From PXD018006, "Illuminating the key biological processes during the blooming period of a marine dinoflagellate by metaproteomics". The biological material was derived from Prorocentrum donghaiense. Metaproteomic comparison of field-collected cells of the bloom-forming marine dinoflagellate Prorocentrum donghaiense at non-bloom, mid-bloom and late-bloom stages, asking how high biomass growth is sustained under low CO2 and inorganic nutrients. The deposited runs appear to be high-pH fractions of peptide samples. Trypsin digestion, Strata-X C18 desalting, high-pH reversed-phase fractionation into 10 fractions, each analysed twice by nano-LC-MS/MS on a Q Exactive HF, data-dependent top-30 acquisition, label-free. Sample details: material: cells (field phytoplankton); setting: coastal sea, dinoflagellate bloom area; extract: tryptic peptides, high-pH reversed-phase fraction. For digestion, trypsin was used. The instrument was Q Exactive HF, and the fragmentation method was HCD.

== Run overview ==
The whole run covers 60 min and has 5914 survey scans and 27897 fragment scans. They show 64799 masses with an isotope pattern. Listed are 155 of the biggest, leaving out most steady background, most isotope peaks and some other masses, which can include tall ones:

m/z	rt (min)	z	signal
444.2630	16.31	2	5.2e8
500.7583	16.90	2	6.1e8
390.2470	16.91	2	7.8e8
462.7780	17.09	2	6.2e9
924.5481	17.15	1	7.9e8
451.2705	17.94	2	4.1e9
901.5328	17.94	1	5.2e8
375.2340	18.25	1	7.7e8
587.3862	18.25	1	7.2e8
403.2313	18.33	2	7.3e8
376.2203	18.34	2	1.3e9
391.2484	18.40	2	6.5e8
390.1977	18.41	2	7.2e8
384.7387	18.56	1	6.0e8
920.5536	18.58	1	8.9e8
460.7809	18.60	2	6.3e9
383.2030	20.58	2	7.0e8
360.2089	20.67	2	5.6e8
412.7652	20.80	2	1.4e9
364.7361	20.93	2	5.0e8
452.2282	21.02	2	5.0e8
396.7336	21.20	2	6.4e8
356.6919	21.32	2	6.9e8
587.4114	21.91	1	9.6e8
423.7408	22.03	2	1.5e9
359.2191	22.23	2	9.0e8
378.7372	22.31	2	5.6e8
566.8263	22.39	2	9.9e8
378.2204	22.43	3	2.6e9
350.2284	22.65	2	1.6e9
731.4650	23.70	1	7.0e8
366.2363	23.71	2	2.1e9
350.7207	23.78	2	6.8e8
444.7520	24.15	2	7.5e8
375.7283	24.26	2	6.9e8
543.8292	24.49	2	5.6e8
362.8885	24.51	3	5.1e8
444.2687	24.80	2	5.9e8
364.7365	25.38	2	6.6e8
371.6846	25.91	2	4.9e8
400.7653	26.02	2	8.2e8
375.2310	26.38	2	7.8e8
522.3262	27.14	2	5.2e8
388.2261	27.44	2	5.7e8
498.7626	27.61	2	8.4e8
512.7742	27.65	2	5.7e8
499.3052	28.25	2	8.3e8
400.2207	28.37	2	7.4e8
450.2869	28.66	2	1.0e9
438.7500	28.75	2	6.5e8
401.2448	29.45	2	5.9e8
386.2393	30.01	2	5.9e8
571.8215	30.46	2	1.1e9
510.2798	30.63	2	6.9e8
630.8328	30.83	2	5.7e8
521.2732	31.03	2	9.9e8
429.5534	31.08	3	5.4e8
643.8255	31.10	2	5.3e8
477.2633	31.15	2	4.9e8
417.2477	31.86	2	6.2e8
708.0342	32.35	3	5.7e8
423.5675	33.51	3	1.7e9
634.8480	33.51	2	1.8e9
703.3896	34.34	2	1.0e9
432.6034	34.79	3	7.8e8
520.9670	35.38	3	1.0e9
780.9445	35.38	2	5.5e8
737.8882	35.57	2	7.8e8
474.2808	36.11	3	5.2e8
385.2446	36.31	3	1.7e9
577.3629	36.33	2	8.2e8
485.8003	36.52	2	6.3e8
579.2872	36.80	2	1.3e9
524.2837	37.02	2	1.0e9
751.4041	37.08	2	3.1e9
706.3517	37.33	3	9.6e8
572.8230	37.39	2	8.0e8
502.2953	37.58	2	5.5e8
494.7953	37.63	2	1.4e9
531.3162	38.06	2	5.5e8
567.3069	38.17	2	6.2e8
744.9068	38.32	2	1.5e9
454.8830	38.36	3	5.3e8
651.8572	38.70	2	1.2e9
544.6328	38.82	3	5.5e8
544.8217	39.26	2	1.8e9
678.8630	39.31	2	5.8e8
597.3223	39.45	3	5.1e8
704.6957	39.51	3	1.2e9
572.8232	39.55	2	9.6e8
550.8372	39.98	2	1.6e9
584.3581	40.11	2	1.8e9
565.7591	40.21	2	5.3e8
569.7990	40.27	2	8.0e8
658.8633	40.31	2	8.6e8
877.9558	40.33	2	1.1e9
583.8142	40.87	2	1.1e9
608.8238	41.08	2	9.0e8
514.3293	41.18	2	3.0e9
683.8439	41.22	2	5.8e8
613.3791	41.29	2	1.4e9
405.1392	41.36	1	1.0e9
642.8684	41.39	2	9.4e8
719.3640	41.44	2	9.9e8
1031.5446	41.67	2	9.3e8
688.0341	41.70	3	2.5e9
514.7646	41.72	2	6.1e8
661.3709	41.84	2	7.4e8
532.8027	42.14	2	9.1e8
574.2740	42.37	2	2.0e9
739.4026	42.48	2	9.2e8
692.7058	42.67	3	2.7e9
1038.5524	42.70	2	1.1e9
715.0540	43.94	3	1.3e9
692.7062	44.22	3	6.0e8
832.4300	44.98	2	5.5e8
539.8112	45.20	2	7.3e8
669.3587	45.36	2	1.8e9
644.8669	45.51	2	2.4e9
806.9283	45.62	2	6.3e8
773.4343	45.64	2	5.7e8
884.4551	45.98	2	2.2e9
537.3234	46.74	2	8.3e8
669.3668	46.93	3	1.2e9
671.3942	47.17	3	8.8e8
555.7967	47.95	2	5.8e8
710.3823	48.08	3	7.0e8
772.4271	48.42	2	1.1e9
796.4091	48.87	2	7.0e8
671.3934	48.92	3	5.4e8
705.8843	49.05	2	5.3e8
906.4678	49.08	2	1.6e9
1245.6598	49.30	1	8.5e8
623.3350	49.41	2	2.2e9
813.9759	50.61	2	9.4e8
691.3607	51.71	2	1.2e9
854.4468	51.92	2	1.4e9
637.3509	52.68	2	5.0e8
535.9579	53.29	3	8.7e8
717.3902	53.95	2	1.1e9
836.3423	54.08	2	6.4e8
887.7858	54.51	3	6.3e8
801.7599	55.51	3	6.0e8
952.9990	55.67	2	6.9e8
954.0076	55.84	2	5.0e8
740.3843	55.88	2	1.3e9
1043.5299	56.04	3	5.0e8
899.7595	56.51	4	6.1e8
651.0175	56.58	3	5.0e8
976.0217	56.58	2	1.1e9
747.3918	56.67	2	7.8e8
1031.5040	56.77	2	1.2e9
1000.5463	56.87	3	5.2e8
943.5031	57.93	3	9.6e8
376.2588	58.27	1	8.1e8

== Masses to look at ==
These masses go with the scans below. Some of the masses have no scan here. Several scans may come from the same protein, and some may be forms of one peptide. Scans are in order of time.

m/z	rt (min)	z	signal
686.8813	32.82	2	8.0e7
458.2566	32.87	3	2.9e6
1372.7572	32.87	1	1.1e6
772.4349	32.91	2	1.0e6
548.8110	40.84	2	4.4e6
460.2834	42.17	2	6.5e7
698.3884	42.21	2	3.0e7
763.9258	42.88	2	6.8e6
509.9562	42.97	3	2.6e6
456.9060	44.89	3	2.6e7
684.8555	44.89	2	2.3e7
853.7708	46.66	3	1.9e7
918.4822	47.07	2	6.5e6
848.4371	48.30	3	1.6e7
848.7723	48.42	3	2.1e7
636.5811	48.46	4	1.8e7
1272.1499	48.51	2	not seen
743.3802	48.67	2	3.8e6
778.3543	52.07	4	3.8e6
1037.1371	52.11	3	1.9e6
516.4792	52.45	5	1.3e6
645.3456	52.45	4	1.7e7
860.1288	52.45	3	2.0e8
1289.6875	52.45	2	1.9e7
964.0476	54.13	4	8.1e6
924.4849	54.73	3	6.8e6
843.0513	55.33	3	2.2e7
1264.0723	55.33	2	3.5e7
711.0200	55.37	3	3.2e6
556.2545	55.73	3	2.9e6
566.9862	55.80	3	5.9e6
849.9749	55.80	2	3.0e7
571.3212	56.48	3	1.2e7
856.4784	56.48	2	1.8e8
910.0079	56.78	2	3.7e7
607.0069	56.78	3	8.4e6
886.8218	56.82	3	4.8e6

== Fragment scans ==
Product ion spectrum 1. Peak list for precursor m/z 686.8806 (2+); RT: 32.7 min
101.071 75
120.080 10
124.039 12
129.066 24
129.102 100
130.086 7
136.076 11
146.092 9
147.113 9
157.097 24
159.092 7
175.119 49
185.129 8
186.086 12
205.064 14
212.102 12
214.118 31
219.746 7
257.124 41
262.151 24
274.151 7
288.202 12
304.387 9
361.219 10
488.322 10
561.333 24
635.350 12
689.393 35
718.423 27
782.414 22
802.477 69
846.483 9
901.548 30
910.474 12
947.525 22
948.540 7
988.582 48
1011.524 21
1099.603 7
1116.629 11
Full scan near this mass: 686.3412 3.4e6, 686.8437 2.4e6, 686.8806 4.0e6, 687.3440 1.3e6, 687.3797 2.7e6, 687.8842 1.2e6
What it could be:
1. AGQQSVLQTVVSR, 99%
Source protein: Sidoreflexin (PCOR1329_LOCUS58042, A0ABN9VII3, Prorocentrum cordatum)
Interpreted peaks:
101.071  a2
802.477  y7
175.119  y1
988.582  y9
257.124  b3
689.393  y6
901.548  y8
561.333  y5
262.151  y2
129.066  b2
186.086  int. GQ
1116.629  y10
361.219  y3
1099.603  y10-NH3

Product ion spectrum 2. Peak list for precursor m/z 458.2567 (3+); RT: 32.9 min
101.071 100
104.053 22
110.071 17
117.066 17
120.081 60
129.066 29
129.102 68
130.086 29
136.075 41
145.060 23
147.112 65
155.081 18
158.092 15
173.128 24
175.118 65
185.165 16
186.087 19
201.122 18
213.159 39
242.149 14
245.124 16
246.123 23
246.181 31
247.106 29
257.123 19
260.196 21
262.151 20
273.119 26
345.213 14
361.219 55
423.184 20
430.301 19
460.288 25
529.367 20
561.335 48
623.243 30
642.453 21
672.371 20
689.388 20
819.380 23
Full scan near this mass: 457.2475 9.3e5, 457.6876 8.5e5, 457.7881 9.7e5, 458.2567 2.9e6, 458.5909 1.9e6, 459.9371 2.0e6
The same neutral mass as scan 1, at another charge and at about the same time. Recurring here: that scan's b2, b3, y1, y2, y3, y5 and y6.
What it could be:
1. AGQQSVLQTVVSR, 99%
Source protein: Sidoreflexin (PCOR1329_LOCUS58042, A0ABN9VII3, Prorocentrum cordatum)
Interpreted peaks:
101.071  a2
175.118  y1
361.219  y3
561.335  y5
129.066  b2
460.288  y4
689.388  y6
262.151  y2
672.371  y6-NH3
257.123  b3
245.124  y2-NH3
158.092  y1-NH3

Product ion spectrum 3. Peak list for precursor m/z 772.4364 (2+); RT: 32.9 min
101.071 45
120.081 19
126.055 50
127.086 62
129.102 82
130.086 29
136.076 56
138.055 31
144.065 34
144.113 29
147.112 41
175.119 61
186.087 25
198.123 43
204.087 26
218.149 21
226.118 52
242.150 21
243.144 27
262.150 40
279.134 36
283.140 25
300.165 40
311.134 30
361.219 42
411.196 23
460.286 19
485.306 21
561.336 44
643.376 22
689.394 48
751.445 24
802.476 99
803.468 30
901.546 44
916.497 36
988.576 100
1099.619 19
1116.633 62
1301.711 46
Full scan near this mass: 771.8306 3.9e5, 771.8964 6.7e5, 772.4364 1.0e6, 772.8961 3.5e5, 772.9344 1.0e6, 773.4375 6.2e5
Compared with scan 2, the neutral mass is about 171.11 Da heavier. The peaks in common include that scan's y1, y2, y3, y4, y5 and y6.
What it could be:
1. [Carbamyl]-KAGQQSVLQTVVSR, 70%
2. K[Carbamyl]AGQQSVLQTVVSR, 15%
The fragments leave the site open.
Source protein: Sidoreflexin (PCOR1329_LOCUS58042, A0ABN9VII3, Prorocentrum cordatum)
Interpreted peaks for the first candidate:
988.576  y9
802.476  y7
1116.633  y10
175.119  y1
226.118  b2-NH3
689.394  y6
1301.711  y12
101.071  immonium Q
901.546  y8
561.336  y5
361.219  y3
262.150  y2
300.165  b3
144.113  a1
243.144  b2
186.087  int. GQ
283.140  b3-NH3
411.196  b4-NH3
242.150  int. LQ
460.286  y4

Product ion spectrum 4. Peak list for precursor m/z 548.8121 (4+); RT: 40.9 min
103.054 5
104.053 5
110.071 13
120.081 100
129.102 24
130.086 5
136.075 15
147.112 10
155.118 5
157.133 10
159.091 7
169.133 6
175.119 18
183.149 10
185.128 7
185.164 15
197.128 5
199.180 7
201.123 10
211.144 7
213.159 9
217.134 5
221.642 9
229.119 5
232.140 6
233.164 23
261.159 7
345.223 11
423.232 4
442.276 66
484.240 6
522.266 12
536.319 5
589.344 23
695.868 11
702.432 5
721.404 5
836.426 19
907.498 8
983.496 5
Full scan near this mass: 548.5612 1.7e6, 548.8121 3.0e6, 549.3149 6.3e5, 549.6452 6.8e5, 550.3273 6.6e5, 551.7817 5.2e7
What it could be:
1. KNVEVSIHPVTGEVLFPLGR isolated at M+1, 90%
Source protein: Sidoreflexin (PCOR1329_LOCUS58042, A0ABN9VII3, Prorocentrum cordatum)
Interpreted peaks:
120.081  immonium F
442.276  y4
589.344  y5
233.164  int. LF-CO
175.119  y1
185.164  int. VL-CO
110.071  immonium H
345.223  y3
695.868  b13++
183.149  int. PL-CO
201.123  int. SI
221.642  y4++
213.159  int. VL
907.498  b8
211.144  int. PL
261.159  int. LF
232.140  y2
484.240  int. PVTGE
169.133  int. PV-CO
702.432  y6
197.128  int. PV
229.119  int. VE

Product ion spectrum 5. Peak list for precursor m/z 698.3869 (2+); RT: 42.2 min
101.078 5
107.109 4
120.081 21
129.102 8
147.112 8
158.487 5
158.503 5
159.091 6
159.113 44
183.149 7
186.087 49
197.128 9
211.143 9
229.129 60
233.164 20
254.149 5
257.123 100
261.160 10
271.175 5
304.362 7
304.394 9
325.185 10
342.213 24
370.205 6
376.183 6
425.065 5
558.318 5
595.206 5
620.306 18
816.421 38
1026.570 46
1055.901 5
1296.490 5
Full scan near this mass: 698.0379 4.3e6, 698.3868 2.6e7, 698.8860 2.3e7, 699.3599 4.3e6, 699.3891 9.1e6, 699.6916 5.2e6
What it could be:
1. AGGAIPLPVMLNDK, 99%
Source protein: UTP--glucose-1-phosphate uridylyltransferase (PCOR1329_LOCUS24162, A0ABN9RVS9, Prorocentrum cordatum)
Interpreted peaks:
257.123  b4
229.129  a4
186.087  b3
1026.570  y9
816.421  y7
342.213  a5
620.306  y5
197.128  int. PV
211.143  int. IP
129.102  y1-H2O
147.112  y1
183.149  int. IP-CO
376.183  y3
370.205  b5

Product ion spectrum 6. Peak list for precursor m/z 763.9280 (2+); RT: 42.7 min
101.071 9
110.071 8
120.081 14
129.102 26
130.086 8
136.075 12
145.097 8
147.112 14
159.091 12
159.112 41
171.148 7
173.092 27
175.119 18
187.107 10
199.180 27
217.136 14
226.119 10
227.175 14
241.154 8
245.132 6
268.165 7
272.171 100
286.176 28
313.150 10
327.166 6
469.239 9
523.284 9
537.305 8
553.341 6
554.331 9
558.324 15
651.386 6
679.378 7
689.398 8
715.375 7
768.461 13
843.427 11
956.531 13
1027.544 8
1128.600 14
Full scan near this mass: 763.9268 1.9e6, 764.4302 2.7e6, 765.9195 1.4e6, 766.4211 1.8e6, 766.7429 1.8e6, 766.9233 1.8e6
What it could be:
1. TALLTALQLTNDPR, 99%
Source protein: Uncharacterized protein (PCOR1329_LOCUS51790, A0ABN9UYI0, Prorocentrum cordatum)
Interpreted peaks:
272.171  y2
286.176  b3
173.092  b2
199.180  int. LL-CO
175.119  y1
227.175  int. LL
1128.600  y10
843.427  y7
101.071  immonium Q
1027.544  y9
145.097  a2
268.165  b3-H2O
715.375  y6

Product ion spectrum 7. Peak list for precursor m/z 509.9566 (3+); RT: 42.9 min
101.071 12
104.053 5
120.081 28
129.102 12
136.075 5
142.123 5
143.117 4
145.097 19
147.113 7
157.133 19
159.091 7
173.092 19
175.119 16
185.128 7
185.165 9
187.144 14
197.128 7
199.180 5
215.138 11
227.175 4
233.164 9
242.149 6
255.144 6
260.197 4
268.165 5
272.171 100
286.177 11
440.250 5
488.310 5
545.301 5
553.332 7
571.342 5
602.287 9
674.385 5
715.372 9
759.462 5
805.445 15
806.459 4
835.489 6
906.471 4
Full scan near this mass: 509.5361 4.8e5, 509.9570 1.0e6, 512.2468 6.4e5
What it could be:
1. TALLTALQLTNDPR isolated at M+1, 99%
Source protein: Uncharacterized protein (PCOR1329_LOCUS51790, A0ABN9UYI0, Prorocentrum cordatum)
Interpreted peaks:
272.171  y2
173.092  b2
157.133  int. AL-CO
145.097  a2
175.119  y1
187.144  int. LT-CO
101.071  immonium Q
215.138  int. LT
286.177  b3
602.287  y5
715.372  y6
185.128  int. AL
197.128  int. LT-H2O
553.332  b6-H2O
242.149  int. LQ
255.144  y2-NH3
571.342  b6
199.180  int. LL-CO
268.165  b3-H2O
227.175  int. LL

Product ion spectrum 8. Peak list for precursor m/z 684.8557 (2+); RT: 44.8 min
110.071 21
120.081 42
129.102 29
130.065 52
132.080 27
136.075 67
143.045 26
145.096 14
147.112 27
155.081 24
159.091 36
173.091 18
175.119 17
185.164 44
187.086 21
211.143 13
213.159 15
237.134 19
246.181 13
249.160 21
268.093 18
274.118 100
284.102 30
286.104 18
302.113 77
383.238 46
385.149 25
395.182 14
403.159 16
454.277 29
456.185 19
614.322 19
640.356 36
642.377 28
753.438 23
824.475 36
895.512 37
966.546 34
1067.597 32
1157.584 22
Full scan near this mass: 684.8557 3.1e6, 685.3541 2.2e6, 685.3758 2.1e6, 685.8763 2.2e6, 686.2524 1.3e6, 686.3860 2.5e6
What it could be:
1. DWTAAAIWAHVK, 99%
Source protein: Uncharacterized protein (PCOR1329_LOCUS34932, A0ABN9T3M1, Prorocentrum cordatum)
Interpreted peaks:
274.118  a2
302.113  b2
383.238  y3
895.512  y8
159.091  immonium W
824.475  y7
640.356  y5
966.546  y9
1067.597  y10
284.102  b2-H2O
129.102  y1-H2O
454.277  y4
147.112  y1
385.149  b3-H2O
155.081  int. TA-H2O
753.438  y6
110.071  immonium H
237.134  int. HV
456.185  b4-H2O
173.091  int. TA
403.159  b3
145.096  int. TA-CO
395.182  int. WAH
246.181  y2

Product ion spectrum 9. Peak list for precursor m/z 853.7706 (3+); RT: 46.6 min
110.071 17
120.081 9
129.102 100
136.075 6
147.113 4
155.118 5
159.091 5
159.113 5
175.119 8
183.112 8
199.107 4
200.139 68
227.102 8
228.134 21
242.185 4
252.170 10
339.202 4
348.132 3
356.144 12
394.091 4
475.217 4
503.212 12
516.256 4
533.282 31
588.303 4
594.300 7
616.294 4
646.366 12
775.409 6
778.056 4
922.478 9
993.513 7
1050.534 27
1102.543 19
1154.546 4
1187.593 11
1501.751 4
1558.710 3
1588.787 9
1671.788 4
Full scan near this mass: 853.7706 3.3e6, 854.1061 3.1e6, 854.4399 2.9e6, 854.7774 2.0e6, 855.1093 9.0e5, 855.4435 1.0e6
What it could be: unknown

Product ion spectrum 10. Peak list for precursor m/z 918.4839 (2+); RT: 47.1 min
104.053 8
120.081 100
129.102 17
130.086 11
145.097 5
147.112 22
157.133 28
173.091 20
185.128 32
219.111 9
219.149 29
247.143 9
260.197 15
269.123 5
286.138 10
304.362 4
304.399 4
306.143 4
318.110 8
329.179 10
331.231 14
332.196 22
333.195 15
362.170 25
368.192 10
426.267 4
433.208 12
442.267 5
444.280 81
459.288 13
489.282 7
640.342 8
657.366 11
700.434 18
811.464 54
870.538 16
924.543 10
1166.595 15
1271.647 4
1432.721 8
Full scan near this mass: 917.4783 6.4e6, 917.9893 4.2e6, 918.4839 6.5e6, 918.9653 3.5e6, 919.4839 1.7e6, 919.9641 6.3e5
What it could be:
1. FVDAM[Oxidation]DTLIPNGVPSLK isolated at M+3, 99%
Source protein: UTP--glucose-1-phosphate uridylyltransferase (PCOR1329_LOCUS24162, A0ABN9RVS9, Prorocentrum cordatum)
Interpreted peaks:
120.081  immonium F
444.280  y4
811.464  y8
219.149  a2
362.170  b3
147.112  y1
129.102  y1-H2O
260.197  y2
433.208  b4
130.086  y1-NH3
286.138  int. VDA
368.192  int. PNGV
924.543  y9
247.143  b2
104.053  immonium M
269.123  int. PNG
426.267  y4-H2O

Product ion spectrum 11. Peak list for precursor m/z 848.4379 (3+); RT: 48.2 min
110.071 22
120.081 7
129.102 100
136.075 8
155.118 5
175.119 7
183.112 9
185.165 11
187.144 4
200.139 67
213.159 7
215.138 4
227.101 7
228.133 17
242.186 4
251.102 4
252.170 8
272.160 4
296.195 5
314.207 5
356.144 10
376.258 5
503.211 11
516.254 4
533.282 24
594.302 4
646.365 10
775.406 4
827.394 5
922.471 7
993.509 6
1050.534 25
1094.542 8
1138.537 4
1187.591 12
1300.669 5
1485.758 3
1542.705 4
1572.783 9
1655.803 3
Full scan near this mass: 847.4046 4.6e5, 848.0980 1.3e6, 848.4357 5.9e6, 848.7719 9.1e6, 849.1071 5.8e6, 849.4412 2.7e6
What it could be:
1. NIKPEEFISGGALHGAFEIPNFR, 99%
Source protein: Uncharacterized protein (PCOR1329_LOCUS11967, A0ABN9QKM5, Prorocentrum cordatum)
Interpreted peaks:
200.139  a2
1050.534  y9
533.282  y4
110.071  immonium H
228.133  b2
1187.591  y10
503.211  int. PEEF
646.365  y5
356.144  int. PEE
1572.783  y15
1094.542  y20++
922.471  y7
227.101  int. PE
120.081  immonium F
175.119  y1
993.509  y8
1300.669  y11
775.406  y6
242.186  int. IK
516.254  y4-NH3
594.302  y10++
1485.758  y14

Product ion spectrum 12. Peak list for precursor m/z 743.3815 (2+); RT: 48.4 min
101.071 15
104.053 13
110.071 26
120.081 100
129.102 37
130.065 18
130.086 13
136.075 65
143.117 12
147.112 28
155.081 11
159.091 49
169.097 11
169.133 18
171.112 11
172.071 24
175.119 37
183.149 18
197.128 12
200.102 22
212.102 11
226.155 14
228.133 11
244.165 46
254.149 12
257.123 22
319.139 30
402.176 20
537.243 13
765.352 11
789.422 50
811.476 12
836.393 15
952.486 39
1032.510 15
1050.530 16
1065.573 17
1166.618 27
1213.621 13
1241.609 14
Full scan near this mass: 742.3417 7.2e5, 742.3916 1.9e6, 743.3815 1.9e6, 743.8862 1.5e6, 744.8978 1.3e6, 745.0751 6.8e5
What it could be:
1. GGALHGAFEIPNFR, 30%
2. ISAPNIAEAQMDPK isolated at M+1, 5%
More than one sequence is compatible with the scan.
Source protein: Uncharacterized protein (PCOR1329_LOCUS11967, A0ABN9QKM5, Prorocentrum cordatum), if the peptide is right
Interpreted peaks for the first candidate:
120.081  immonium F
175.119  y1
110.071  immonium H
1050.530  b11
1032.510  b11-H2O

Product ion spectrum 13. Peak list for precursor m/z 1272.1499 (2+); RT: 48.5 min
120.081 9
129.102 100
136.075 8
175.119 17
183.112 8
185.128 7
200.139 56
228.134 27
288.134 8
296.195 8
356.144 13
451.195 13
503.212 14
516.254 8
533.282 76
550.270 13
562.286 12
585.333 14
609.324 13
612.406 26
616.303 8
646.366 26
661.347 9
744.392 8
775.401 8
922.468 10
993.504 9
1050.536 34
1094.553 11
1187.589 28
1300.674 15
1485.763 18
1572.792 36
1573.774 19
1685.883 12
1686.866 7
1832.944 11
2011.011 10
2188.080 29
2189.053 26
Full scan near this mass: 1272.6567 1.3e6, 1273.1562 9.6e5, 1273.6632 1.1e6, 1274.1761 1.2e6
The same neutral mass as scan 11, at another charge and at about the same time. Shared peaks include that scan's y7, y8, y9, y10, y11, y14, y15 and y20++.
What it could be:
1. NIKPEEFISGGALHGAFEIPNFR, 99%
Source protein: Uncharacterized protein (PCOR1329_LOCUS11967, A0ABN9QKM5, Prorocentrum cordatum)
Interpreted peaks:
533.282  y4
200.139  a2
1572.792  y15
1050.536  y9
2188.080  y20
1187.589  y10
228.134  b2
646.366  y5
1485.763  y14
175.119  y1
1300.674  y11
503.212  int. PEEF
356.144  int. PEE
1685.883  y16
1094.553  y20++
1832.944  y17
922.468  y7
2011.011  b19
120.081  immonium F
993.504  y8
775.401  y6
516.254  y4-NH3
185.128  int. AL

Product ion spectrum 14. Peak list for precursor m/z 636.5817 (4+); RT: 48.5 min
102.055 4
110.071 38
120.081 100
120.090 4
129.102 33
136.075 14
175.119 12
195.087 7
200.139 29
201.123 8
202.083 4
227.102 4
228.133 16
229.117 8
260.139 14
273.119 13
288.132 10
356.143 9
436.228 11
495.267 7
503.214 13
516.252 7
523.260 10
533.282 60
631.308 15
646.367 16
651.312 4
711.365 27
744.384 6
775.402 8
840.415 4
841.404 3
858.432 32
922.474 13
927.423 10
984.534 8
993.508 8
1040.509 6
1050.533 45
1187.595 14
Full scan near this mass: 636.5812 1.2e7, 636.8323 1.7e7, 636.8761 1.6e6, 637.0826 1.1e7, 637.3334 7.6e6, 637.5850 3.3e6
The same neutral mass as scan 11, in a different charge state and at about the same time. Recurring here: scan 11's y1, y4, y5, y6, y7, y8, y9 and y10.
What it could be:
1. NIKPEEFISGGALHGAFEIPNFR, 99%
Source protein: Uncharacterized protein (PCOR1329_LOCUS11967, A0ABN9QKM5, Prorocentrum cordatum)
Interpreted peaks:
120.081  immonium F
533.282  y4
1050.533  y9
110.071  immonium H
858.432  b7
200.139  a2
711.365  b6
646.367  y5
228.133  b2
1187.595  y10
273.119  int. SGGA
922.474  y7
503.214  int. PEEF
175.119  y1
436.228  y3
356.143  int. PEE
993.508  y8
775.402  y6
201.123  int. IS
516.252  y4-NH3
195.087  int. HG
102.055  immonium E
227.102  int. PE
840.415  b7-H2O
202.083  int. SGG
841.404  b7-NH3

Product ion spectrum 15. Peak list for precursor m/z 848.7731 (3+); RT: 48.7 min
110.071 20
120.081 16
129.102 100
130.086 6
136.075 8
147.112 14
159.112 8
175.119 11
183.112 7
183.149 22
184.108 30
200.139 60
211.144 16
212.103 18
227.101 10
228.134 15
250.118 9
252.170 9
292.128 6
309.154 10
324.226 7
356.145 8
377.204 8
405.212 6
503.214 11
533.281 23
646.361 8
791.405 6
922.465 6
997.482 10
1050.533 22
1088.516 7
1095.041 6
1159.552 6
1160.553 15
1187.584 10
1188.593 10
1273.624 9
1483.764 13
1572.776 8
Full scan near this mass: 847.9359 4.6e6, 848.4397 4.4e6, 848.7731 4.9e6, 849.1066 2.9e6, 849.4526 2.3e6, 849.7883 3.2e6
What it could be:
1. NIKPEEFISGGALHGAFEIPNFR isolated at M+1, 90%
Source protein: Uncharacterized protein (PCOR1329_LOCUS11967, A0ABN9QKM5, Prorocentrum cordatum)
Interpreted peaks:
200.139  a2
533.281  y4
1050.533  y9
110.071  immonium H
120.081  immonium F
228.134  b2
175.119  y1
503.214  int. PEEF
1188.593  y10 iso1
1187.584  y10
997.482  b19-NH3++
356.145  int. PEE
1572.776  y15
646.361  y5
405.212  int. FISG
922.465  y7

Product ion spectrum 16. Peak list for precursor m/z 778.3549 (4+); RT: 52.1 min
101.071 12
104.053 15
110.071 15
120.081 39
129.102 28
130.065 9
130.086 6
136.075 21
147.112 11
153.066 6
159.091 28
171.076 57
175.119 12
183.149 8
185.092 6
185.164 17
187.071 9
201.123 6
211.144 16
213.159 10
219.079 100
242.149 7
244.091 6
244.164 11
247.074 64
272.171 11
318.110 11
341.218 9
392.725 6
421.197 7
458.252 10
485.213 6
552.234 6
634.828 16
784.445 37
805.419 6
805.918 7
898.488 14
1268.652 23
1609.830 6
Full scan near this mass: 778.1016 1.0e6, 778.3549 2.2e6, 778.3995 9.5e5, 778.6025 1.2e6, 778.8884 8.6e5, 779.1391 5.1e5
What it could be:
1. DMAGGAGEGGEPWHM[Oxidation]PLMPSWNPTKWPR isolated at M+2, 55%
2. DMAGGAGEGGEPW[Oxidation]HMPLMPSWNPTKWPR isolated at M+2, 20%
3. DMAGGAGEGGEPWH[Oxidation]MPLMPSWNPTKWPR isolated at M+2, 5%
4. DMAGGAGEGGEP[Oxidation]WHMPLMPSWNPTKWPR isolated at M+2, 5%
The fragments leave the site open.
Source protein: Methyltransferase (PCOR1329_LOCUS43456, A0ABN9TYW1, Prorocentrum cordatum)
Interpreted peaks for the first candidate:
219.079  a2
247.074  b2
784.445  y6
159.091  immonium W
1268.652  y10
634.828  y10++
211.144  int. PL
110.071  immonium H
104.053  immonium M
898.488  y7
175.119  y1
318.110  b3
272.171  y2
458.252  y3
187.071  int. GE
183.149  int. PL-CO
421.197  int. PWH
805.918  y13++ iso1
244.091  int. GEG
485.213  int. PSWN
1609.830  y13
805.419  y13++
392.725  y6++
185.092  int. PS

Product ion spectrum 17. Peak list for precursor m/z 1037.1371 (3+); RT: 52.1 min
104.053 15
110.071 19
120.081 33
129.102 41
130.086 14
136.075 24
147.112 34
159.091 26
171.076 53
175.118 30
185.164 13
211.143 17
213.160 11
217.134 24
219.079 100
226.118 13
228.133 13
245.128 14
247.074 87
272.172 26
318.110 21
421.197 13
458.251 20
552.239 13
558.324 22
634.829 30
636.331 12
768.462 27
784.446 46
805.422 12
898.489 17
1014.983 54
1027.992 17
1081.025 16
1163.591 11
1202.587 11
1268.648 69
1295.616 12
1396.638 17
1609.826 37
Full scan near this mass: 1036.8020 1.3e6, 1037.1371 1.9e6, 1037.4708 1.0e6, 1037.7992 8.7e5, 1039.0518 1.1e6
What it could be:
1. DM[Oxidation]AGGAGEGGEPWHMPLMPSWNPTKWPR isolated at M+1, 70%
2. DMAGGAGEGGEPWHM[Oxidation]PLMPSWNPTKWPR isolated at M+1, 10%
The fragments leave the site open.
Source protein: Methyltransferase (PCOR1329_LOCUS43456, A0ABN9TYW1, Prorocentrum cordatum)
Interpreted peaks for the first candidate:
1268.648  y10
784.446  y6
1609.826  y13
634.829  y10++
175.118  y1
159.091  immonium W
272.172  y2
458.251  y3
110.071  immonium H
898.489  y7
1081.025  y17++
104.053  immonium M
552.239  int. PWHM
421.197  int. PWH
805.422  y13++
1295.616  y22++
1202.587  y20++

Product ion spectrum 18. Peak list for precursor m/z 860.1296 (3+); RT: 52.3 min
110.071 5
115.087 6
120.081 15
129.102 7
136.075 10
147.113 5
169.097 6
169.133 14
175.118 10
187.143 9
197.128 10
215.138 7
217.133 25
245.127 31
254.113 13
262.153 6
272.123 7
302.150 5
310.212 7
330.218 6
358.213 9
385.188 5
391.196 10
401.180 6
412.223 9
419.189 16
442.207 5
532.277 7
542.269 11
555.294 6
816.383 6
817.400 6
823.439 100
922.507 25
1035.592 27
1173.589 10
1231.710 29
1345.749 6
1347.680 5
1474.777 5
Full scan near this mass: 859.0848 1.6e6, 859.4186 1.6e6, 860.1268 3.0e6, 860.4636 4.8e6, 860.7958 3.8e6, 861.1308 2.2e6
What it could be:
1. SSPFIGPFGTIENPVLVPAIHTER, 90%
Source protein: Cytochrome c oxidase subunit 5B, mitochondrial (PCOR1329_LOCUS35788, A0ABN9T5J3, Prorocentrum cordatum)
Interpreted peaks:
823.439  y7
245.127  int. PF
1231.710  y11
1035.592  y9
217.133  int. PF-CO
922.507  y8
419.189  b4
120.081  immonium F
169.133  int. PV-CO
254.113  b3-H2O
542.269  y4
391.196  a4
175.118  y1
197.128  int. PV
358.213  int. PFI
187.143  int. TI-CO
412.223  y7++
310.212  int. PVL
532.277  b5
215.138  int. TI
272.123  b3
401.180  b4-H2O
1345.749  y12
169.097  int. PA
302.150  int. GPF
110.071  immonium H

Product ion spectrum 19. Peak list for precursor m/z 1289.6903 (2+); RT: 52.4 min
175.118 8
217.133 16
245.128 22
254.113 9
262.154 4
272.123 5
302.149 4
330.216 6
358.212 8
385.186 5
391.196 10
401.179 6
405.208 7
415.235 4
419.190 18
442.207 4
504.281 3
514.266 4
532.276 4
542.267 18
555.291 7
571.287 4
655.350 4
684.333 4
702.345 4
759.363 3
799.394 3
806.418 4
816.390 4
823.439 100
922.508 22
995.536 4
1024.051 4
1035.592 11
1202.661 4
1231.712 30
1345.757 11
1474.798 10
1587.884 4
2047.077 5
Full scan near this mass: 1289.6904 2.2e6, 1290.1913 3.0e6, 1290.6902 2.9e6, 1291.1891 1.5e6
The same neutral mass as scan 18, in a different charge state and at about the same time. Shared peaks include scan 18's b5, y1, y4, y7, y8, y9, y11 and y12.
What it could be:
1. SSPFIGPFGTIENPVLVPAIHTER, 99%
Source protein: Cytochrome c oxidase subunit 5B, mitochondrial (PCOR1329_LOCUS35788, A0ABN9T5J3, Prorocentrum cordatum)
Interpreted peaks:
823.439  y7
1231.712  y11
245.128  int. PF
922.508  y8
542.267  y4
419.190  b4
217.133  int. PF-CO
1035.592  y9
1345.757  y12
1474.798  y13
391.196  a4
254.113  b3-H2O
175.118  y1
358.212  int. PFI
405.208  y3
401.179  b4-H2O
2047.077  y19
272.123  b3
1587.884  y14
655.350  y5
302.149  int. GPF
532.276  b5
1202.661  y22++
415.235  int. PFIG
806.418  y7-NH3
514.266  b5-H2O
571.287  b6-H2O
1024.051  y19++
995.536  y18++
504.281  a5

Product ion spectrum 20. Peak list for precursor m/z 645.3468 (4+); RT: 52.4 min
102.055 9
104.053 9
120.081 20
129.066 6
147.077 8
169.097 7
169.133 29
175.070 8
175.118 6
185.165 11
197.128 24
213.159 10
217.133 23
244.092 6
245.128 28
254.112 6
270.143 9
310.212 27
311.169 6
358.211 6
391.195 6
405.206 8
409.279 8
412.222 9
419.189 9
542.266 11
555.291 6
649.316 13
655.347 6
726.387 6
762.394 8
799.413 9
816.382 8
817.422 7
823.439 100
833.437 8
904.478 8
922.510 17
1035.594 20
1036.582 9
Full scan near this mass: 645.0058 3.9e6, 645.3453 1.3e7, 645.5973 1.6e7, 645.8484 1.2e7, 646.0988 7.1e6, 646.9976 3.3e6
Same neutral mass as scan 19, in a different charge state and at about the same time. Recurring here: scan 19's b4, y1, y3, y4, y5, y7, y8 and y9.
What it could be:
1. SSPFIGPFGTIENPVLVPAIHTER, 90%
Source protein: Cytochrome c oxidase subunit 5B, mitochondrial (PCOR1329_LOCUS35788, A0ABN9T5J3, Prorocentrum cordatum)
Interpreted peaks:
823.439  y7
169.133  int. PV-CO
245.128  int. PF
310.212  int. PVL
197.128  int. PV
217.133  int. PF-CO
120.081  immonium F
1035.594  y9
922.510  y8
542.266  y4
185.165  int. VL-CO
213.159  int. VL
419.189  b4
102.055  immonium E
412.222  y7++
405.206  y3
147.077  a2
175.070  b2
409.279  int. PVLV
169.097  int. PA
311.169  int. NPV
391.195  a4
254.112  b3-H2O
175.118  y1
655.347  y5
358.211  int. PFI
726.387  y6
244.092  int. EN

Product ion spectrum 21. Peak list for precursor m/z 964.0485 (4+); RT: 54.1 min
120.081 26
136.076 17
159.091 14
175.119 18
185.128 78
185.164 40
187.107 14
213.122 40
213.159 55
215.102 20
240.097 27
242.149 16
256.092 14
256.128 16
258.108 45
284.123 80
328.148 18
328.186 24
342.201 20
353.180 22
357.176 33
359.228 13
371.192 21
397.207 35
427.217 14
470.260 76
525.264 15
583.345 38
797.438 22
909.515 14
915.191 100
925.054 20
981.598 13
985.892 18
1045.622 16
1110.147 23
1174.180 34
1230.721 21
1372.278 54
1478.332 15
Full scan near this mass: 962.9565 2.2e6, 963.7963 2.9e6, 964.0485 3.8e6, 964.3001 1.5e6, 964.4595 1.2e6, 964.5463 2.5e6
What it could be: none found

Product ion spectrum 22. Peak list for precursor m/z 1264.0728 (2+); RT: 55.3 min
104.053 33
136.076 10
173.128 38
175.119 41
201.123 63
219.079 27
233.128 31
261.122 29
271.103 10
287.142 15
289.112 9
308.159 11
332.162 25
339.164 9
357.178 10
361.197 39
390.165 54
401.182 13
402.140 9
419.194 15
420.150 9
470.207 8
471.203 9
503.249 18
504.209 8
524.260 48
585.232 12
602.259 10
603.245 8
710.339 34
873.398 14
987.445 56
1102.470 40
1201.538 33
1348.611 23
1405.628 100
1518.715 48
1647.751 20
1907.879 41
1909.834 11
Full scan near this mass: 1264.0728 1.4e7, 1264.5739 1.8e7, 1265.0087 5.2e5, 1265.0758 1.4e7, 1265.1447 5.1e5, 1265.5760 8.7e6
What it could be:
1. SLMSSNPYELGFVDNYWYWR, 99%
Source protein: Cytochrome c oxidase subunit 5B, mitochondrial (PCOR1329_LOCUS35788, A0ABN9T5J3, Prorocentrum cordatum)
Interpreted peaks:
1405.628  y10
201.123  b2
987.445  y6
390.165  int. PYE
524.260  y3
1518.715  y11
1907.879  y14
175.119  y1
1102.470  y7
361.197  y2
173.128  a2
710.339  y4
104.053  immonium M
1201.538  y8
233.128  int. PY-CO
261.122  int. PY
219.079  int. MS
332.162  b3
1348.611  y9
1647.751  y12
503.249  int. PYEL
419.194  b4
873.398  y5
401.182  b4-H2O
602.259  b6-H2O
136.076  immonium Y
271.103  int. SSN-H2O
420.150  int. MSSN
289.112  int. SSN
603.245  b6-NH3
504.209  int. NPYE

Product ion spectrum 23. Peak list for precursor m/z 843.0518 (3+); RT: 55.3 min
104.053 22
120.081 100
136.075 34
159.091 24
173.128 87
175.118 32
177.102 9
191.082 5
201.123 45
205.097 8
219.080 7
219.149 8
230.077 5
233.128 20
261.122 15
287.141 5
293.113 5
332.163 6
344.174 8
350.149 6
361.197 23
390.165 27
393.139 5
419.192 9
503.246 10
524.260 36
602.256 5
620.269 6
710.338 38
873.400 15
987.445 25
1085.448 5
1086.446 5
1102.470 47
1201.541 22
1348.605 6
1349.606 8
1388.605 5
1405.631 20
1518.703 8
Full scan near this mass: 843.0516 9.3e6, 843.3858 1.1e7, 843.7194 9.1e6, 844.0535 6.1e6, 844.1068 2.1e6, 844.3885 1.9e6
Same neutral mass as scan 22, in a different charge state and at about the same time. The peaks in common include that scan's y4, y5, y6, y7, y8, y9, y10 and y11.
What it could be:
1. SLMSSNPYELGFVDNYWYWR, 99%
Source protein: Cytochrome c oxidase subunit 5B, mitochondrial (PCOR1329_LOCUS35788, A0ABN9T5J3, Prorocentrum cordatum)
Interpreted peaks:
120.081  immonium F
173.128  a2
1102.470  y7
201.123  b2
710.338  y4
524.260  y3
136.075  immonium Y
175.118  y1
390.165  int. PYE
987.445  y6
159.091  immonium W
361.197  y2
1201.541  y8
104.053  immonium M
233.128  int. PY-CO
1405.631  y10
261.122  int. PY
873.400  y5
503.246  int. PYEL
177.102  int. GF-CO
419.192  b4
205.097  int. GF
344.174  y2-NH3
1518.703  y11
1349.606  y9 iso1
219.080  int. MS
350.149  int. YW
332.163  b3
1348.605  y9
620.269  b6
293.113  int. YE
230.077  int. DN
191.082  int. MS-CO
1388.605  y10-NH3
1086.446  y7-NH3 iso1
1085.448  y7-NH3
393.139  int. DNY
602.256  b6-H2O

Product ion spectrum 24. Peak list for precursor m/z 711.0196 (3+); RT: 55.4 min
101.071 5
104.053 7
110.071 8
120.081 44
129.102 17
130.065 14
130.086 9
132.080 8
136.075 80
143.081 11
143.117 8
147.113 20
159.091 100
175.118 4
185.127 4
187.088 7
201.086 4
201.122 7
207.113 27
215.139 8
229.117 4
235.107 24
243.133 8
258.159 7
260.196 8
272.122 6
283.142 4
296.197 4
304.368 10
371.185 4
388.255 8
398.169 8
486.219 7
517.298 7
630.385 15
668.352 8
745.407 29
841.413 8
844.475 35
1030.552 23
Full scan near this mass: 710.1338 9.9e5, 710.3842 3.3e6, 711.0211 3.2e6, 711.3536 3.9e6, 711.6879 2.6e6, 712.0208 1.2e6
What it could be:
1. YAYFNTNNLWVDLEQLK, 99%
Source protein: UTP--glucose-1-phosphate uridylyltransferase (PCOR1329_LOCUS24162, A0ABN9RVS9, Prorocentrum cordatum)
Interpreted peaks:
159.091  immonium W
136.075  immonium Y
120.081  immonium F
844.475  y7
745.407  y6
207.113  a2
235.107  b2
1030.552  y8
147.113  y1
129.102  y1-H2O
630.385  y5
130.086  y1-NH3
243.133  int. LE
388.255  y3
215.139  int. LE-CO
398.169  b3
260.196  y2
201.122  int. DL-CO
517.298  y4
486.219  int. DLEQ
101.071  immonium Q
229.117  int. DL

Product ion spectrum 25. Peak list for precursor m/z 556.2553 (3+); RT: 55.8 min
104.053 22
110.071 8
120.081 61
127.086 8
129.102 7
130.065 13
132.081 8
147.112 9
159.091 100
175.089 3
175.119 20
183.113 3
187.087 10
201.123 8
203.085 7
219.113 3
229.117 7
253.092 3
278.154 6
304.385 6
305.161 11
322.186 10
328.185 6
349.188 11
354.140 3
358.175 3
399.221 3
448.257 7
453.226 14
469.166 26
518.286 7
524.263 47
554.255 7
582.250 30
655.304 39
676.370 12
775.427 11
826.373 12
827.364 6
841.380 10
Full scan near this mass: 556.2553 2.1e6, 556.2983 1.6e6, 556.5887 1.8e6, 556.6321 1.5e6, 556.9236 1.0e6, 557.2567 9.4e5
What it could be:
1. DTHDLPFWMAMFR, 99%
Source protein: JmjC domain-containing protein (PCOR1329_LOCUS25239, A0ABN9S3X7, Prorocentrum cordatum)
Interpreted peaks:
159.091  immonium W
120.081  immonium F
524.263  y4
655.304  y5
582.250  b5
469.166  b4
104.053  immonium M
175.119  y1
453.226  y3
826.373  b7
305.161  y2-NH3
841.380  y6
322.186  y2
110.071  immonium H
201.123  int. DL-CO
203.085  int. MA
554.255  a5
229.117  int. DL
354.140  b3
253.092  int. HD
175.089  int. MA-CO

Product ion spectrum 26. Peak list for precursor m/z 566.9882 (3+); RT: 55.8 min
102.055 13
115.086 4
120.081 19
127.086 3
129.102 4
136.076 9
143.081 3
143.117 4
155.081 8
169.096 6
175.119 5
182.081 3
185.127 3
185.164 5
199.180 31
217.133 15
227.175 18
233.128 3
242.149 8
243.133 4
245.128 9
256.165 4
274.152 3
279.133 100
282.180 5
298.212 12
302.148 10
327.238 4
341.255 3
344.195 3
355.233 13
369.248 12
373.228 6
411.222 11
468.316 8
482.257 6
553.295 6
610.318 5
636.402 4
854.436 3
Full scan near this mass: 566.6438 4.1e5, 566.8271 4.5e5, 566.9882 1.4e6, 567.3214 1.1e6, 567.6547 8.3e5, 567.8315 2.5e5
What it could be:
1. LIAAVPALEAAGPFVPY, 90%
Source protein: Sidoreflexin (PCOR1329_LOCUS58042, A0ABN9VII3, Prorocentrum cordatum)
Interpreted peaks:
279.133  y2
199.180  a2
120.081  immonium F
227.175  b2
217.133  int. PF-CO
355.233  int. IAAV
102.055  immonium E
369.248  b4
298.212  b3
411.222  int. PALE
302.148  int. GPF
245.128  int. PF
136.076  immonium Y
242.149  int. AAV
468.316  b5
155.081  int. GP
553.295  int. PALEAA
482.257  int. PALEA
169.096  int. PA
282.180  int. PAL
115.086  int. AA-CO
243.133  int. LE
636.402  b7
256.165  int. IAA
127.086  int. GP-CO
185.127  int. IA
143.081  int. AA
341.255  a4
182.081  y1
344.195  int. PFV

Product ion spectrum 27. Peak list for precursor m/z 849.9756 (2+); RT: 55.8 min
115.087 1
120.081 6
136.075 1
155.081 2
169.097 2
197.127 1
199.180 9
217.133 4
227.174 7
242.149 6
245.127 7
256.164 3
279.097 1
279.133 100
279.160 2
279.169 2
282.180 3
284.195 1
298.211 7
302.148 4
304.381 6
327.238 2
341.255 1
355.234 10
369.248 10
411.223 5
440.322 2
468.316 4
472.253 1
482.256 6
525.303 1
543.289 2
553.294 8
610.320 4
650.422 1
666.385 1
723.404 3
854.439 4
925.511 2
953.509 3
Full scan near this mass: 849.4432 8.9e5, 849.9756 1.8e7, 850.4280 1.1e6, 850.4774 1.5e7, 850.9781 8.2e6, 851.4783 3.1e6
Same neutral mass as scan 26, at another charge and at about the same time. Recurring here: scan 26's b2, b3, b4, b5 and y2.
What it could be:
1. LIAAVPALEAAGPFVPY, 55%
Source protein: Sidoreflexin (PCOR1329_LOCUS58042, A0ABN9VII3, Prorocentrum cordatum), if the peptide is right
Interpreted peaks:
279.133  y2
369.248  b4
355.234  int. IAAV
199.180  a2
553.294  int. PALEAA
298.211  b3
227.174  b2
245.127  int. PF
242.149  int. AAV
482.256  int. PALEA
120.081  immonium F
411.223  int. PALE
217.133  int. PF-CO
468.316  b5
302.148  int. GPF
282.180  int. PAL
256.164  int. IAA
155.081  int. GP
169.097  int. PA
440.322  a5
136.075  immonium Y
341.255  a4
197.127  int. VP

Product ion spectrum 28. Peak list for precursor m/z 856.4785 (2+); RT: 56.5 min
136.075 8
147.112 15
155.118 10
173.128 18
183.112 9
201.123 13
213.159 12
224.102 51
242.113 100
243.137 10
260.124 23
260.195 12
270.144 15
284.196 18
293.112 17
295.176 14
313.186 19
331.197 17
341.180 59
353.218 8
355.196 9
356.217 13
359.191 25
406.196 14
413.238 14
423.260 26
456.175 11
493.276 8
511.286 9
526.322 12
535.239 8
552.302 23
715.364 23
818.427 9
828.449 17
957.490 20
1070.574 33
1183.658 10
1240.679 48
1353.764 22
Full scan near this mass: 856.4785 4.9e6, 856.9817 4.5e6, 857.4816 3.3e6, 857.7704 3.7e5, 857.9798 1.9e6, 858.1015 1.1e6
What it could be:
1. ASTVLGIIELYEYLK, 99%
Source protein: Cytochrome c oxidase subunit 5B, mitochondrial (PCOR1329_LOCUS35788, A0ABN9T5J3, Prorocentrum cordatum)
Interpreted peaks:
242.113  b3-H2O
341.180  b4-H2O
1240.679  y10
1070.574  y8
423.260  y3
359.191  b4
552.302  y4
715.364  y5
260.124  b3
1353.764  y11
957.490  y7
284.196  int. LGI
173.128  int. TV-CO
293.112  int. YE
828.449  y6
331.197  a4
147.112  y1
413.238  int. GIIE
406.196  int. ELY
201.123  int. TV
356.217  int. IIE
260.195  y2
213.159  int. VL
456.175  int. YEY
1183.658  y9
511.286  b6-H2O
183.112  int. TV-H2O
535.239  int. ELYE
136.075  immonium Y

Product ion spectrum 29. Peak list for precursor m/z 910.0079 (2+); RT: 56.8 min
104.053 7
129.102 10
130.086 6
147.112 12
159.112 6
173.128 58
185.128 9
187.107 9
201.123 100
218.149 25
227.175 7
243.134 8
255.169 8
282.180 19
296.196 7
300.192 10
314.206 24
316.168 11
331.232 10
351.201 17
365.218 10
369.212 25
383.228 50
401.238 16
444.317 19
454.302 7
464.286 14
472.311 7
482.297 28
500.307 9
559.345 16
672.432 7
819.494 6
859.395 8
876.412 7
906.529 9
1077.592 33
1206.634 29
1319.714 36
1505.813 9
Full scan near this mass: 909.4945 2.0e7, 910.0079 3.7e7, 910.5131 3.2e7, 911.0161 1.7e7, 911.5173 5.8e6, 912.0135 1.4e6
What it could be:
1. SLLTVVEGNSFLDLIAK, 90%
Source protein: UTP--glucose-1-phosphate uridylyltransferase (PCOR1329_LOCUS24162, A0ABN9RVS9, Prorocentrum cordatum)
Interpreted peaks:
201.123  b2
173.128  a2
1077.592  y10
1206.634  y11
218.149  y2
314.206  b3
444.317  y4
282.180  int. TVV-H2O
559.345  y5
147.112  y1
300.192  int. TVV
331.232  y3
129.102  y1-H2O
1505.813  y14
906.529  y8
185.128  int. IA
296.196  b3-H2O
672.432  y6
227.175  int. LL
819.494  y7
130.086  y1-NH3

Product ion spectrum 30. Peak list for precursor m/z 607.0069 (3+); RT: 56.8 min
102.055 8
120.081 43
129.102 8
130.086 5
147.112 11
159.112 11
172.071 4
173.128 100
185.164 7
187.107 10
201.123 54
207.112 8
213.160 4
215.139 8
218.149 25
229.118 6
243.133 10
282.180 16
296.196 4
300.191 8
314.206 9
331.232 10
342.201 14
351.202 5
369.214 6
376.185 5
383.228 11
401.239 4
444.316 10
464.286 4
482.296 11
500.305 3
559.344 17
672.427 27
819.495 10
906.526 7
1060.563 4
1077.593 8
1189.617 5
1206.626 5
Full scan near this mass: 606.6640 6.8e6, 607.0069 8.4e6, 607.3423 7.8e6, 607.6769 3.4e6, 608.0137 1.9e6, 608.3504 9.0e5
The same neutral mass as scan 29, in a different charge state and at about the same time. The peaks in common include scan 29's y3, y4, y5, y6, y7, y8, y10 and y11.
What it could be:
1. SLLTVVEGNSFLDLIAK, 90%
Source protein: UTP--glucose-1-phosphate uridylyltransferase (PCOR1329_LOCUS24162, A0ABN9RVS9, Prorocentrum cordatum)
Interpreted peaks:
173.128  a2
201.123  b2
120.081  immonium F
672.427  y6
218.149  y2
559.344  y5
282.180  int. TVV-H2O
342.201  int. LDL
147.112  y1
444.316  y4
331.232  y3
819.495  y7
314.206  b3
300.191  int. TVV
129.102  y1-H2O
215.139  int. LT
102.055  immonium E
1077.593  y10
906.526  y8
229.118  int. VE
130.086  y1-NH3
1206.626  y11
1189.617  y11-NH3
376.185  int. FLD
172.071  int. GN
296.196  b3-H2O
1060.563  y10-NH3

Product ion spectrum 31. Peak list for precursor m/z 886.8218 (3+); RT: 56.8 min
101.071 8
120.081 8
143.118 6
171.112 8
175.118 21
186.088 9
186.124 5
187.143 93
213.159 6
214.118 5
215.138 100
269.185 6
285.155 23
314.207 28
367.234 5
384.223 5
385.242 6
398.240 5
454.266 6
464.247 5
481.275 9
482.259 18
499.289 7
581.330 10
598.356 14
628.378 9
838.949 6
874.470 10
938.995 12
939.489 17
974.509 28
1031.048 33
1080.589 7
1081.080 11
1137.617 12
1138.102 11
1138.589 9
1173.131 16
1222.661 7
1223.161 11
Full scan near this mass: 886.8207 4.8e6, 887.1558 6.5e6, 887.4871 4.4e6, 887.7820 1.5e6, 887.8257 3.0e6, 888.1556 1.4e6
What it could be:
1. TLVANVLAEAVETASEIYRPTVGVR, 90%
Source protein: Intraflagellar transport protein 22 homolog (PCOR1329_LOCUS37497, A0ABN9TBH7, Prorocentrum cordatum)
Interpreted peaks:
215.138  b2
187.143  a2
1031.048  y19++
974.509  y18++
314.207  b3
285.155  int. VAN
175.118  y1
482.259  b5-NH3
939.489  y17++ iso1
1173.131  y22++
598.356  b6
1137.617  y21++
938.995  y17++
1223.161  y23++ iso1
581.330  b6-NH3
874.470  y16++
628.378  y6
186.088  int. AN
481.275  b5-H2O
171.112  int. VA
499.289  b5
1080.589  y20++
1222.661  y23++
385.242  b4
838.949  y15++
213.159  int. LV
454.266  int. PTVGV
143.118  int. VA-CO
214.118  int. NV
384.223  y7-NH3++
367.234  b4-H2O
398.240  int. LVAN
186.124  int. NV-CO

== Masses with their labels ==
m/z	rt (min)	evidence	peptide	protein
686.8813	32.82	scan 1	AGQQSVLQTVVSR	Sidoreflexin (A0ABN9VII3)
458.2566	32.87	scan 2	AGQQSVLQTVVSR	Sidoreflexin (A0ABN9VII3)
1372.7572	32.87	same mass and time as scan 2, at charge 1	AGQQSVLQTVVSR	Sidoreflexin (A0ABN9VII3)
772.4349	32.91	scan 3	[Carbamyl]-KAGQQSVLQTVVSR (site uncertain)	Sidoreflexin (A0ABN9VII3)
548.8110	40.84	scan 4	KNVEVSIHPVTGEVLFPLGR isolated at M+1	Sidoreflexin (A0ABN9VII3)
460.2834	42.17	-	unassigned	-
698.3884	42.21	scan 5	AGGAIPLPVMLNDK	UTP--glucose-1-phosphate uridylyltransferase (A0ABN9RVS9)
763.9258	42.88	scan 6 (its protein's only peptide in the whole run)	TALLTALQLTNDPR	Uncharacterized protein (A0ABN9UYI0) (rests on one peptide)
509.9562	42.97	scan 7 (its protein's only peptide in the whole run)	TALLTALQLTNDPR isolated at M+1	Uncharacterized protein (A0ABN9UYI0) (rests on one peptide)
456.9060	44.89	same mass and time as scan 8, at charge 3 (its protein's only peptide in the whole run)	DWTAAAIWAHVK	Uncharacterized protein (A0ABN9T3M1) (rests on one peptide)
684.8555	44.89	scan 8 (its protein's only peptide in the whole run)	DWTAAAIWAHVK	Uncharacterized protein (A0ABN9T3M1) (rests on one peptide)
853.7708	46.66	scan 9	unassigned	-
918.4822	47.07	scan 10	FVDAM[Oxidation]DTLIPNGVPSLK isolated at M+3	UTP--glucose-1-phosphate uridylyltransferase (A0ABN9RVS9)
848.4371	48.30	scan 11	NIKPEEFISGGALHGAFEIPNFR	Uncharacterized protein (A0ABN9QKM5)
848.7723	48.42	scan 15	NIKPEEFISGGALHGAFEIPNFR isolated at M+1	Uncharacterized protein (A0ABN9QKM5)
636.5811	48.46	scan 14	NIKPEEFISGGALHGAFEIPNFR	Uncharacterized protein (A0ABN9QKM5)
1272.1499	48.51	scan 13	NIKPEEFISGGALHGAFEIPNFR	Uncharacterized protein (A0ABN9QKM5)
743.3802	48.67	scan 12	GGALHGAFEIPNFR (only a guess)	Uncharacterized protein (A0ABN9QKM5), if the peptide is right
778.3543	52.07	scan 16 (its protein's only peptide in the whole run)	DMAGGAGEGGEPWHM[Oxidation]PLMPSWNPTKWPR isolated at M+2 (site uncertain)	Methyltransferase (A0ABN9TYW1) (rests on one peptide)
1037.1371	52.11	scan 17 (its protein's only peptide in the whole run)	DM[Oxidation]AGGAGEGGEPWHMPLMPSWNPTKWPR isolated at M+1 (site uncertain)	Methyltransferase (A0ABN9TYW1) (rests on one peptide)
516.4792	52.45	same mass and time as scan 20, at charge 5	SSPFIGPFGTIENPVLVPAIHTER	Cytochrome c oxidase subunit 5B, mitochondrial (A0ABN9T5J3)
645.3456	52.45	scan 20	SSPFIGPFGTIENPVLVPAIHTER	Cytochrome c oxidase subunit 5B, mitochondrial (A0ABN9T5J3)
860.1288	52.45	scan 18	SSPFIGPFGTIENPVLVPAIHTER	Cytochrome c oxidase subunit 5B, mitochondrial (A0ABN9T5J3)
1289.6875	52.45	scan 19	SSPFIGPFGTIENPVLVPAIHTER	Cytochrome c oxidase subunit 5B, mitochondrial (A0ABN9T5J3)
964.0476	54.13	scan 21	unassigned	-
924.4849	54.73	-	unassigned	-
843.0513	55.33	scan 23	SLMSSNPYELGFVDNYWYWR	Cytochrome c oxidase subunit 5B, mitochondrial (A0ABN9T5J3)
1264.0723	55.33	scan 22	SLMSSNPYELGFVDNYWYWR	Cytochrome c oxidase subunit 5B, mitochondrial (A0ABN9T5J3)
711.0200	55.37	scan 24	YAYFNTNNLWVDLEQLK	UTP--glucose-1-phosphate uridylyltransferase (A0ABN9RVS9)
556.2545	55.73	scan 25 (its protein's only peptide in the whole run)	DTHDLPFWMAMFR	JmjC domain-containing protein (A0ABN9S3X7) (rests on one peptide)
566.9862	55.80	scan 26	LIAAVPALEAAGPFVPY	Sidoreflexin (A0ABN9VII3)
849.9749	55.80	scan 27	LIAAVPALEAAGPFVPY (uncertain)	Sidoreflexin (A0ABN9VII3), if the peptide is right
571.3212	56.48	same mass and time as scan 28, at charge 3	ASTVLGIIELYEYLK	Cytochrome c oxidase subunit 5B, mitochondrial (A0ABN9T5J3)
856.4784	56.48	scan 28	ASTVLGIIELYEYLK	Cytochrome c oxidase subunit 5B, mitochondrial (A0ABN9T5J3)
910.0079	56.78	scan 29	SLLTVVEGNSFLDLIAK	UTP--glucose-1-phosphate uridylyltransferase (A0ABN9RVS9)
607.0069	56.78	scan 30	SLLTVVEGNSFLDLIAK	UTP--glucose-1-phosphate uridylyltransferase (A0ABN9RVS9)
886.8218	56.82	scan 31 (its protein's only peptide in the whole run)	TLVANVLAEAVETASEIYRPTVGVR	Intraflagellar transport protein 22 homolog (A0ABN9TBH7) (rests on one peptide)

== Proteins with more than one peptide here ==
- Scans 1, 2, 3, 4 and 26: 4 peptides of Sidoreflexin (PCOR1329_LOCUS58042, A0ABN9VII3, Prorocentrum cordatum). These scans cover residues 146-165, 239-255 and 294-307 of its 394 residues. Scan 27 may belong here too.
- Scans 5, 10, 24, 29 and 30: 4 peptides of UTP--glucose-1-phosphate uridylyltransferase (PCOR1329_LOCUS24162, A0ABN9RVS9, Prorocentrum cordatum). These scans cover residues 93-109, 285-301, 307-320 and 405-421 of its 468 residues.
- Scans 18, 19, 20, 22, 23 and 28: 3 peptides of Cytochrome c oxidase subunit 5B, mitochondrial (PCOR1329_LOCUS35788, A0ABN9T5J3, Prorocentrum cordatum). These scans cover residues 65-84 and 118-156 of its 720 residues.